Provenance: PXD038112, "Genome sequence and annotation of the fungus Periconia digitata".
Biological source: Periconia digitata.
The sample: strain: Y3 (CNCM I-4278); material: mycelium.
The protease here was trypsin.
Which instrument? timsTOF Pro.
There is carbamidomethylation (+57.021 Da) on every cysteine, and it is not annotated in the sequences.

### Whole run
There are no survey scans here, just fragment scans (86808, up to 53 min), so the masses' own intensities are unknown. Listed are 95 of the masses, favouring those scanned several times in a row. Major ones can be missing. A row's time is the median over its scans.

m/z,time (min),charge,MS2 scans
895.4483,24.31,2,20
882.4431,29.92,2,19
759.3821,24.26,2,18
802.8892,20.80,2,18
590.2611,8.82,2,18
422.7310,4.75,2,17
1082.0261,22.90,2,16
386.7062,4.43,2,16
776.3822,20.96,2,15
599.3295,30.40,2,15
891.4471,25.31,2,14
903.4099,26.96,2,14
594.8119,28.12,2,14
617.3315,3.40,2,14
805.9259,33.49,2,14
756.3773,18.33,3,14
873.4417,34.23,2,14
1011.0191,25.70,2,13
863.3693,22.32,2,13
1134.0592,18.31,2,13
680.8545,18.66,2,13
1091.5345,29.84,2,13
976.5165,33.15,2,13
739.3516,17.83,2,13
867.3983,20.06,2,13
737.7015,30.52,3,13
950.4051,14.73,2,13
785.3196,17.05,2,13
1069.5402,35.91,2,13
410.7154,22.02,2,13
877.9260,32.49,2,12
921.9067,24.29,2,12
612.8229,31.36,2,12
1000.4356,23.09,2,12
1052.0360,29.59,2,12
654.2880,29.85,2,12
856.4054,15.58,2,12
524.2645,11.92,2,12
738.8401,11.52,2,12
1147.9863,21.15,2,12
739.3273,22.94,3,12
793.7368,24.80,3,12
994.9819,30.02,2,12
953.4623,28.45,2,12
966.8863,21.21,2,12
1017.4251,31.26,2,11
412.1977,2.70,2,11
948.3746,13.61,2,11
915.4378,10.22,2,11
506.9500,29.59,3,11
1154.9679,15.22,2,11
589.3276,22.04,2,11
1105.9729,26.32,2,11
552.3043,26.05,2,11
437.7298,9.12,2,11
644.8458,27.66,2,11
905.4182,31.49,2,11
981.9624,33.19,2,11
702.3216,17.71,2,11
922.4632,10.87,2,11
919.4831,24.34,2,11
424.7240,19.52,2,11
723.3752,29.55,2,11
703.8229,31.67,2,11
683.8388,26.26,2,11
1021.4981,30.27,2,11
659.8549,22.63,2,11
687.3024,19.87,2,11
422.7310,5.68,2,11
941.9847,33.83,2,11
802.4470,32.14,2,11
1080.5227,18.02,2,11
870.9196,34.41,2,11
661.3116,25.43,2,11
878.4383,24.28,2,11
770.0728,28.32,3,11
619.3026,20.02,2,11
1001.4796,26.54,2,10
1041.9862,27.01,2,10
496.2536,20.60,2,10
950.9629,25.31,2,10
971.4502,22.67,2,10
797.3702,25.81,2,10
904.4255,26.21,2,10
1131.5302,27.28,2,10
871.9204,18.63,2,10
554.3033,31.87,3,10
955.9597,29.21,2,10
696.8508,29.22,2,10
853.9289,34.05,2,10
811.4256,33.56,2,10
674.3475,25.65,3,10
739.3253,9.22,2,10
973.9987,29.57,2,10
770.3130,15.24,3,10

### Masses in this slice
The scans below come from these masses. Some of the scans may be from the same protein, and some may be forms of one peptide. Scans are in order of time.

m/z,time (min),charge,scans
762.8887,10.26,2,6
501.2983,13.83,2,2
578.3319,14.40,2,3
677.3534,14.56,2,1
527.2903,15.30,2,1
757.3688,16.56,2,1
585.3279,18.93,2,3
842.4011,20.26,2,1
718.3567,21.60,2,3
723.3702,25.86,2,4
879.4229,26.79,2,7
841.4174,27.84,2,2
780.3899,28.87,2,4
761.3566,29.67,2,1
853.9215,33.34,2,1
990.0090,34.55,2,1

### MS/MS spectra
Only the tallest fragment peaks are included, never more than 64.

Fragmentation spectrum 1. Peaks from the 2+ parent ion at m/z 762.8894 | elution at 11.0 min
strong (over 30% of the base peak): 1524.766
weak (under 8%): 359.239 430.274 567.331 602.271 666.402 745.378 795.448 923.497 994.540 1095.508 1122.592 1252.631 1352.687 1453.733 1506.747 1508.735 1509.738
Best hit: unidentified

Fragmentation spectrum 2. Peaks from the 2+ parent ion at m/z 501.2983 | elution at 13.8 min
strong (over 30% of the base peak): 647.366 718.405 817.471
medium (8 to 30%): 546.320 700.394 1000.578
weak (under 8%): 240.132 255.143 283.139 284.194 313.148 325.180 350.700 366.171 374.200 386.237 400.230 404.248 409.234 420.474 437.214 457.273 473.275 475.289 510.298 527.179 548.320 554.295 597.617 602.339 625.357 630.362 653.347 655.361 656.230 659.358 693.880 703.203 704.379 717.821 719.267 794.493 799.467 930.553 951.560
Best hit: AIVATAAGTVK (99%)
Marked peaks: 404.248 y4, 475.289 y5, 546.320 y6, 647.366 y7, 718.405 y8, 817.471 y9, 409.234 y9^2, 930.553 y10, 284.194 b3, 386.237 y4-18, 457.273 y5-18, 700.394 y8-18, 350.700 y8-18^2, 799.467 y9-18, 400.230 y9-18^2

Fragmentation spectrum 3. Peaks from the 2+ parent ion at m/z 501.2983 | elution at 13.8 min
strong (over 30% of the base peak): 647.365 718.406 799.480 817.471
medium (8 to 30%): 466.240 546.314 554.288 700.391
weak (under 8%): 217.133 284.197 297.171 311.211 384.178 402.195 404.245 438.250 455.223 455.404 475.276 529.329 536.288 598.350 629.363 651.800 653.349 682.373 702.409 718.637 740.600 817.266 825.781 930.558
Same precursor as scan 2 and at about the same time. Recurring here: scan 2's b3, y4, y6, y7, y8, y9 and y10.
Best hit: AIVATAAGTVK (99%)
Marked peaks: 404.245 y4, 475.276 y5, 546.314 y6, 647.365 y7, 718.406 y8, 817.471 y9, 930.558 y10, 284.197 b3, 598.350 b7, 629.363 y7-18, 700.391 y8-18, 799.480 y9-18

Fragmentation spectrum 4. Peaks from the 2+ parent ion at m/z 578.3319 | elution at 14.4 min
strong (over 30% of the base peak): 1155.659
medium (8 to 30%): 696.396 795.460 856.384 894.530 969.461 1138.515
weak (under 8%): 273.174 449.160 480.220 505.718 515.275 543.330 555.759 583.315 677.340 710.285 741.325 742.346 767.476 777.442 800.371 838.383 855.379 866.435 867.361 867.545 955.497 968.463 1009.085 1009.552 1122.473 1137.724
Best hit: TVRPELVVDK (85%); else none of these (15%)
Marked peaks: 583.315 b5, 696.396 b6, 795.460 b7, 894.530 b8, 1009.552 b9, 777.442 b7-18, 1155.659 precursor

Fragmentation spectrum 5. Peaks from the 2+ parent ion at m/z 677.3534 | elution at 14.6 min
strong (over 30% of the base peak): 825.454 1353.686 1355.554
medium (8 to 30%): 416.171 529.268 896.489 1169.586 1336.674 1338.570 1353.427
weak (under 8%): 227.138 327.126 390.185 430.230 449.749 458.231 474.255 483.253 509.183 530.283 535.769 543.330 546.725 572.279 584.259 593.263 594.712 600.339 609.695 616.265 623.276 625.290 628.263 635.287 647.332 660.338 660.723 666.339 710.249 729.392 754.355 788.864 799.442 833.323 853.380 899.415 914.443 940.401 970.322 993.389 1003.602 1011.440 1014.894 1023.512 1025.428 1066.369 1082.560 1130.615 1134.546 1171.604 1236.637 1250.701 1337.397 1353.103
Best hit: AISGEAPQAPVASR (60%); else none of these (40%)
Marked peaks: 600.339 y6, 825.454 y8, 896.489 y9, 1082.560 y11, 1169.586 y12, 458.231 b5, 529.268 b6, 430.230 a5

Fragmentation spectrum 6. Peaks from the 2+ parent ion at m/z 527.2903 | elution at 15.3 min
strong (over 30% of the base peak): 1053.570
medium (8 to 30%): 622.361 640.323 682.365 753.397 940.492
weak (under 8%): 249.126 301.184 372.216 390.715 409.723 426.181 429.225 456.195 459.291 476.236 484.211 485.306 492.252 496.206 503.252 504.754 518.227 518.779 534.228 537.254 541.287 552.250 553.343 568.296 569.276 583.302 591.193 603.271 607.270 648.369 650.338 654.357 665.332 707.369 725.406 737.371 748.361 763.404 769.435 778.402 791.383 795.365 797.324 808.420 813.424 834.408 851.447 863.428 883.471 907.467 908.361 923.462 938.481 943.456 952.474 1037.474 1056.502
Best hit: IGNFHIAPGK (99%)
Marked peaks: 301.184 y3, 372.216 y4, 485.306 y5, 622.361 y6, 769.435 y7, 883.471 y8, 940.492 y9, 569.276 b5, 682.365 b6, 753.397 b7, 907.467 b9, 923.462 y9-17, 552.250 b5-17, 665.332 b6-17, 541.287 a5, 725.406 a7, 518.779 precursor-17^2, 1053.570 precursor, 456.195 internal-GNFH

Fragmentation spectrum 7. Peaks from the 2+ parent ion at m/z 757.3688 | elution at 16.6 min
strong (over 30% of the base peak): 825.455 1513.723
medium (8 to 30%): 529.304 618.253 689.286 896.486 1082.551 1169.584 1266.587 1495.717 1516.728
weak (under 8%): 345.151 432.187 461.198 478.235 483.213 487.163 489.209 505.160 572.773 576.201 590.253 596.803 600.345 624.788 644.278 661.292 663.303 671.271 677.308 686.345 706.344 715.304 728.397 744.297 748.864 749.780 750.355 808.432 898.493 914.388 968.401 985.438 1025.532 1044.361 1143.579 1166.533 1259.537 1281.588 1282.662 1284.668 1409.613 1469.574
Best hit: CAISGEAPQAPVASR (99%)
Marked peaks: 529.304 y5, 600.345 y6, 728.397 y7, 825.455 y8, 896.486 y9, 1025.532 y10, 1082.551 y11, 1169.584 y12, 1282.662 y13, 345.151 b3, 432.187 b4, 489.209 b5, 618.253 b6, 689.286 b7, 914.388 b9, 985.438 b10, 808.432 y8-17, 671.271 b7-18, 968.401 b10-17, 590.253 a6, 661.292 a7, 748.864 precursor-17^2, 1513.723 precursor

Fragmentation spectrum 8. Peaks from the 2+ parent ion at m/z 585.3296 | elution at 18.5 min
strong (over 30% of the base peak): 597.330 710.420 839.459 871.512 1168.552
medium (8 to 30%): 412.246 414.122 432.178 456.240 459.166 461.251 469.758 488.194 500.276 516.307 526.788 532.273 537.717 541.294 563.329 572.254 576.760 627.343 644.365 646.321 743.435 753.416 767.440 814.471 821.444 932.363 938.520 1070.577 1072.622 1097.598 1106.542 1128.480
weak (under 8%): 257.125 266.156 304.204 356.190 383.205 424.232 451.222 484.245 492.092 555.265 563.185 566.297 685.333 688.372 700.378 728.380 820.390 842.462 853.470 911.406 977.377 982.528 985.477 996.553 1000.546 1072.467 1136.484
Best hit: VAQGAVQVLER (99%)
Marked peaks: 516.307 y4, 644.365 y5, 743.435 y6, 814.471 y7, 500.276 y9^2, 1070.577 y10, 356.190 b4, 753.416 b8, 627.343 y5-17, 853.470 y8-18, 982.528 y9-17, 526.788 y10-18^2

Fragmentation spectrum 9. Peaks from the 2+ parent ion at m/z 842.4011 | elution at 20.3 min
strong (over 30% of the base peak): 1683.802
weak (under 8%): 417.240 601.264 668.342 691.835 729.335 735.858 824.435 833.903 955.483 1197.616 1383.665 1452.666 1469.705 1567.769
Best hit: DVSGELQMGVNHGVNK (90%)
Marked peaks: 417.240 y4, 668.342 y6, 824.435 y8, 955.483 y9, 691.835 y13^2, 1469.705 y14, 729.335 b7, 1452.666 y14-17, 833.903 precursor-17^2, 1683.802 precursor

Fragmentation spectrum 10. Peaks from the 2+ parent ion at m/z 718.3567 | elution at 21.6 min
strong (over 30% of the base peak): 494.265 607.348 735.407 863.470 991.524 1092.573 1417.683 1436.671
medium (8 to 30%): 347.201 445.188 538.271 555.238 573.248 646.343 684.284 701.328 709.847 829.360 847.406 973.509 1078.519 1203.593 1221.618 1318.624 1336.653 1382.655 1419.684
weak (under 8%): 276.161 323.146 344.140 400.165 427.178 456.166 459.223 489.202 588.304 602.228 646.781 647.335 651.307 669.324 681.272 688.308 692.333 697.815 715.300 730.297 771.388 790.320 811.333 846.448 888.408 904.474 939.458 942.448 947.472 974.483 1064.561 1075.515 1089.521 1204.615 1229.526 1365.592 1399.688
Best hit: VDETQQQLFATR (99%)
Marked peaks: 276.161 y2, 347.201 y3, 494.265 y4, 607.348 y5, 735.407 y6, 863.470 y7, 991.524 y8, 1092.573 y9, 1221.618 y10, 1336.653 y11, 344.140 b3, 445.188 b4, 573.248 b5, 829.360 b7, 942.448 b8, 1089.521 b9, 846.448 y7-17, 973.509 y8-18, 974.483 y8-17, 538.271 y9-17^2, 1203.593 y10-18, 1318.624 y11-18, 427.178 b4-18, 555.238 b5-18, 684.284 b6-17, 709.847 precursor-17^2

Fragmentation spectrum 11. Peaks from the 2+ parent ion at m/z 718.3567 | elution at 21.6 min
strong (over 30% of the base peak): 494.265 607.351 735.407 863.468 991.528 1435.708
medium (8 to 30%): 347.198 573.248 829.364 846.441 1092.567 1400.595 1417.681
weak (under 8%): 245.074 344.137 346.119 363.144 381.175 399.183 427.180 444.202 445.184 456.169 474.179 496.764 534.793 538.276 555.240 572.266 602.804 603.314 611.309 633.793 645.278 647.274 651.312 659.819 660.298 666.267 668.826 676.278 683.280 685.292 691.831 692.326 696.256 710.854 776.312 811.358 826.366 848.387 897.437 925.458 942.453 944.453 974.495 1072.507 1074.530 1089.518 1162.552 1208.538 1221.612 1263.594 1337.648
Same precursor as scan 10 and at about the same time. Recurring here: scan 10's y3, y4, y5, y6, y7, y8, y9 and y10.
Best hit: VDETQQQLFATR (99%)
Marked peaks: 347.198 y3, 494.265 y4, 607.351 y5, 735.407 y6, 863.468 y7, 991.528 y8, 1092.567 y9, 1221.612 y10, 611.309 y10^2, 668.826 y11^2, 344.137 b3, 445.184 b4, 573.248 b5, 829.364 b7, 942.453 b8, 1089.518 b9, 846.441 y7-17, 974.495 y8-17, 538.276 y9-17^2, 602.804 y10-17^2, 659.819 y11-18^2, 660.298 y11-17^2, 427.180 b4-18, 555.240 b5-18, 811.358 b7-18, 1072.507 b9-17, 1435.708 precursor, 245.074 internal-DE, 346.119 internal-DET, 474.179 internal-DETQ

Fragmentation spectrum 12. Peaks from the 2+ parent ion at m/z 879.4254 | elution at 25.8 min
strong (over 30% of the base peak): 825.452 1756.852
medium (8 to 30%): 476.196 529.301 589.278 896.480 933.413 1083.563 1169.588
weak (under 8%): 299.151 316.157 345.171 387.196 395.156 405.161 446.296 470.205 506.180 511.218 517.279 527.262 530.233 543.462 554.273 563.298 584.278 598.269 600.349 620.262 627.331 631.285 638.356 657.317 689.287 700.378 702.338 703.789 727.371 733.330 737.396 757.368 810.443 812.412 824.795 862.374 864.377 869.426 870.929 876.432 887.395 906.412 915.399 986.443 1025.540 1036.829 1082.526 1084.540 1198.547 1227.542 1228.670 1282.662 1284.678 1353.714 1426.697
Against scan 7, this peptide measures about 244.11 Da heavier. The peaks in common include scan 7's y5, y6, y8, y9, y10, y12 and y13. Moved by the same mass: scan 7's b3 to 589.278 (b5 here), b5 to 733.330 (b7 here), b6 to 862.374 (b8 here), b7 to 933.413 (b9 here).
Best hit: MLCAISGEAPQAPVASR (99%)
Marked peaks: 529.301 y5, 600.349 y6, 825.452 y8, 896.480 y9, 1025.540 y10, 1169.588 y12, 1282.662 y13, 1353.714 y14, 757.368 y15^2, 405.161 b3, 476.196 b4, 589.278 b5, 733.330 b7, 862.374 b8, 933.413 b9, 316.157 y3-17, 915.399 b9-18, 870.929 precursor-17^2

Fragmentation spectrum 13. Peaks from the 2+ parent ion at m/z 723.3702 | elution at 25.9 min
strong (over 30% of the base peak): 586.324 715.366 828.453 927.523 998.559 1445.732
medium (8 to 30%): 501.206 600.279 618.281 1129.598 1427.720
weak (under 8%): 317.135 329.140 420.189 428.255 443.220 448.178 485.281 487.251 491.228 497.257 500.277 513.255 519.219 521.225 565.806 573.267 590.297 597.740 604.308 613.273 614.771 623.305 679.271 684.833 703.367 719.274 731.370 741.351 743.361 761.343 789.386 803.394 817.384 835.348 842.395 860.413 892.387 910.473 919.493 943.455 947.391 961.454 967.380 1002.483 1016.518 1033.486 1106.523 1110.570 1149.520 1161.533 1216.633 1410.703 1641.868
Best hit: TGASMAVLETGGPVR (99%)
Marked peaks: 428.255 y4, 485.281 y5, 586.324 y6, 715.366 y7, 828.453 y8, 927.523 y9, 998.559 y10, 1129.598 y11, 1216.633 y12, 448.178 b5, 519.219 b6, 618.281 b7, 731.370 b8, 860.413 b9, 961.454 b10, 501.206 b6-18, 600.279 b7-18, 842.395 b9-18, 943.455 b10-18, 420.189 a5, 491.228 a6, 1445.732 precursor

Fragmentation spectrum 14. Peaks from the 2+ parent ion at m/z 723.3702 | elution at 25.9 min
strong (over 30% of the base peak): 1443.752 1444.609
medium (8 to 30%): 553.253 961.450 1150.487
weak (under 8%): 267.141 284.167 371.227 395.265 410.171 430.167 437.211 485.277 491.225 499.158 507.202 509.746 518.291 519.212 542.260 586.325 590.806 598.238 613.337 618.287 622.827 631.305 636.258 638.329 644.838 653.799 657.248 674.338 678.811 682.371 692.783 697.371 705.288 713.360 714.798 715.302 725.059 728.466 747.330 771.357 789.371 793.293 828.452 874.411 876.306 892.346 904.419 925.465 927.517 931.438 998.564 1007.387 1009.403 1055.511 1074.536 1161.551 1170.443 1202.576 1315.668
The same precursor as scan 13 and at about the same time. Recurring here: that scan's b6, b7, b10, y5, y6, y8, y9 and y10.
Best hit: TGASMAVLETGGPVR (90%)
Marked peaks: 485.277 y5, 586.325 y6, 828.452 y8, 927.517 y9, 998.564 y10, 519.212 b6, 618.287 b7, 961.450 b10, 430.167 b5-18, 713.360 b8-18, 491.225 a6
Probably co-isolated: FFDMDHVDYQK (2+), giving 553.253 y4, 793.293 b6, 1007.387 b8, 1170.443 b9

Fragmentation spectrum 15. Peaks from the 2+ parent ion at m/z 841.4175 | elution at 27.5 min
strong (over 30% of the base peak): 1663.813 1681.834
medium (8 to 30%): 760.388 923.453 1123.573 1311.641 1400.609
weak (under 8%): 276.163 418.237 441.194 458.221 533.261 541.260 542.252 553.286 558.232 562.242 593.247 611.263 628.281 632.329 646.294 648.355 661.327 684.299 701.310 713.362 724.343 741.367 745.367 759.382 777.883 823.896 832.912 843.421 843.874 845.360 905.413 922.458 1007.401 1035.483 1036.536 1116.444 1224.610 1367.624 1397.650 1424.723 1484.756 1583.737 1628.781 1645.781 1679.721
Best hit: QELSTSLYQVDAATR (99%)
Marked peaks: 276.163 y2, 418.237 y4, 533.261 y5, 632.329 y6, 760.388 y7, 923.453 y8, 1036.536 y9, 1123.573 y10, 1224.610 y11, 1311.641 y12, 1424.723 y13, 458.221 b4, 646.294 b6, 759.382 b7, 553.286 y10-18^2, 441.194 b4-17, 541.260 b5-18, 628.281 b6-18, 741.367 b7-18, 905.413 b8-17, 832.912 precursor-17^2, 1681.834 precursor

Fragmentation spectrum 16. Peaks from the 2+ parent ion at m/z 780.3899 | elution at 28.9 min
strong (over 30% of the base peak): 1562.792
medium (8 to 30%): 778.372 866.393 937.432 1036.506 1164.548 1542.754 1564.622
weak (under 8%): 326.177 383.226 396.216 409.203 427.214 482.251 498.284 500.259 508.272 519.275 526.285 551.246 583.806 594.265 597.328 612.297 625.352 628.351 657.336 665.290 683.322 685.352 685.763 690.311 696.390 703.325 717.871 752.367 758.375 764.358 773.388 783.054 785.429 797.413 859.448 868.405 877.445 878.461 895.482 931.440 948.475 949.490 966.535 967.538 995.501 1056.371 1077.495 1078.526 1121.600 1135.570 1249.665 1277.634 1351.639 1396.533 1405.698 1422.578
Best hit: GPQLSEAVIADMNSK (99%)
Marked peaks: 594.265 y5, 665.290 y6, 778.372 y7, 877.445 y8, 948.475 y9, 1164.548 y11, 1277.634 y12, 1405.698 y13, 612.297 b6, 895.482 b9, 966.535 b10, 859.448 y8-18, 931.440 y9-17, 878.461 b9-17, 949.490 b10-17, 967.538 b10 13C

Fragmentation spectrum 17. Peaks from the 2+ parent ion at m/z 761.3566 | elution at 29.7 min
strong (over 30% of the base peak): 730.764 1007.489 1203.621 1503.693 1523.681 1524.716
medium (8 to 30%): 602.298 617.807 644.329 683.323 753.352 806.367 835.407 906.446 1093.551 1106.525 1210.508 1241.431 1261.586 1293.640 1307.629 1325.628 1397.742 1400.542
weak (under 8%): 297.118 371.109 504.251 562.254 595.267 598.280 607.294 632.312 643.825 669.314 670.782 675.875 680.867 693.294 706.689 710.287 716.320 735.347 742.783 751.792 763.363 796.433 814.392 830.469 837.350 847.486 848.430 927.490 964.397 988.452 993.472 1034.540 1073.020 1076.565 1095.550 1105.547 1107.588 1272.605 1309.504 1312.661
Best hit: CGTPVTATAWWGSK (70%); else none of these (30%)
Marked peaks: 835.407 y7, 906.446 y8, 1007.489 y9, 504.251 y9^2, 1203.621 y11, 643.825 y12-18^2, 644.329 y12-17^2

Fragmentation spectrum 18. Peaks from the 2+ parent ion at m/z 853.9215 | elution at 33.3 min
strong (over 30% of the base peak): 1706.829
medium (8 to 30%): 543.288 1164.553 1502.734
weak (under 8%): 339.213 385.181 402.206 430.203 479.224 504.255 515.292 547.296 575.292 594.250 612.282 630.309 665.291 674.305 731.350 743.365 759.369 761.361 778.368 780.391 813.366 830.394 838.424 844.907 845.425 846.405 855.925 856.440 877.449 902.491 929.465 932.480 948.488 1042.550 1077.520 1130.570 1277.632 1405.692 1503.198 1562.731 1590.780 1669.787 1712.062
Against scan 16, the neutral mass is about 147.06 Da heavier. Recurring here: scan 16's y6, y7, y8, y9, y11, y12 and y13. Shifted by that mass: that scan's b6 to 759.369 (b7 here), b9 to 1042.550 (b10 here).
Best hit: FGPQLSEAVIADMNSK (99%)
Marked peaks: 479.224 y4, 594.250 y5, 665.291 y6, 778.368 y7, 877.449 y8, 948.488 y9, 1077.520 y10, 1164.553 y11, 1277.632 y12, 1405.692 y13, 1502.734 y14, 780.391 y15^2, 430.203 b4, 543.288 b5, 759.369 b7, 830.394 b8, 929.465 b9, 1042.550 b10, 761.361 y7-17, 630.309 y12-18^2, 743.365 y14-17^2, 813.366 b8-17, 515.292 a5, 844.907 precursor-18^2, 845.425 precursor-17^2, 1706.829 precursor

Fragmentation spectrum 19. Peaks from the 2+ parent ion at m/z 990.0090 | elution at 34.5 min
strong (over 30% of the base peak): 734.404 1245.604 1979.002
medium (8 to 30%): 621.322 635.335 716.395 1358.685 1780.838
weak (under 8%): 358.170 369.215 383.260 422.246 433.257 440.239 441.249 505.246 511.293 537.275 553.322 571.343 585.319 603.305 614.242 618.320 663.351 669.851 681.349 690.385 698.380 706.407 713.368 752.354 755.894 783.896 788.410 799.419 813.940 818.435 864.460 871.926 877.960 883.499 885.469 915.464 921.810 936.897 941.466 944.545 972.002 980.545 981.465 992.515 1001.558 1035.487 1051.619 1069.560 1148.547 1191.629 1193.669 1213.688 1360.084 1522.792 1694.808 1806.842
Best hit: VVSTAYLPLGWESASSPSK (90%)
Marked peaks: 1148.547 y11, 1245.604 y12, 1358.685 y13, 1780.838 y17, 621.322 b6, 734.404 b7, 944.545 b9, 1001.558 b10, 369.215 b4-18, 603.305 b6-18, 716.395 b7-18, 706.407 a7, 1979.002 precursor

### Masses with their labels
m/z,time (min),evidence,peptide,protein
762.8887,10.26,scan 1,unassigned,-
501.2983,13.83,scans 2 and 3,AIVATAAGTVK,Pre-mRNA-processing factor 19 (A0A9W4USG1)
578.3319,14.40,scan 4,TVRPELVVDK,Endoplasmic reticulum-Golgi intermediate compartment protein (A0A9W4UCJ8)
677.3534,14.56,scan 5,AISGEAPQAPVASR (uncertain),"Pre-mRNA-processing factor 19 (A0A9W4USG1), if the peptide is right"
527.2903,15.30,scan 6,IGNFHIAPGK,Endoplasmic reticulum-Golgi intermediate compartment protein (A0A9W4UCJ8)
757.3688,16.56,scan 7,CAISGEAPQAPVASR,Pre-mRNA-processing factor 19 (A0A9W4USG1)
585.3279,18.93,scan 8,VAQGAVQVLER,RRM domain-containing protein (A0A9W4XJS9)
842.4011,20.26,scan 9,DVSGELQMGVNHGVNK,Endoplasmic reticulum-Golgi intermediate compartment protein (A0A9W4UCJ8)
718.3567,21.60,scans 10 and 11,VDETQQQLFATR,Pre-mRNA-processing factor 19 (A0A9W4USG1)
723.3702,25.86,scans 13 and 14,TGASMAVLETGGPVR,Pre-mRNA-processing factor 19 (A0A9W4USG1)
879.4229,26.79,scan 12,MLCAISGEAPQAPVASR,Pre-mRNA-processing factor 19 (A0A9W4USG1)
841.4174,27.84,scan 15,QELSTSLYQVDAATR,Pre-mRNA-processing factor 19 (A0A9W4USG1)
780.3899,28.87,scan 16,GPQLSEAVIADMNSK,Endoplasmic reticulum-Golgi intermediate compartment protein (A0A9W4UCJ8)
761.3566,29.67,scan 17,CGTPVTATAWWGSK (uncertain),"Pre-mRNA-processing factor 19 (A0A9W4USG1), if the peptide is right"
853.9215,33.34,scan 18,FGPQLSEAVIADMNSK,Endoplasmic reticulum-Golgi intermediate compartment protein (A0A9W4UCJ8)
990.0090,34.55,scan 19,VVSTAYLPLGWESASSPSK,Endoplasmic reticulum-Golgi intermediate compartment protein (A0A9W4UCJ8)

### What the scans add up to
- Scans 2, 3, 7, 10, 11, 12, 13, 14 and 15: 6 peptides of Pre-mRNA-processing factor 19 (PDIGIT_LOCUS14192, A0A9W4USG1). These scans cover residues 1-17, 99-113, 161-172, 254-264 and 351-365 of its 475 residues. Scans 5 and 17 may belong here too.
- Scans 4, 6, 9, 16, 18 and 19: 6 peptides of Endoplasmic reticulum-Golgi intermediate compartment protein (PDIGIT_LOCUS5512, A0A9W4UCJ8). These scans cover residues 53-62, 90-105, 211-220, 252-267 and 304-322 of its 435 residues.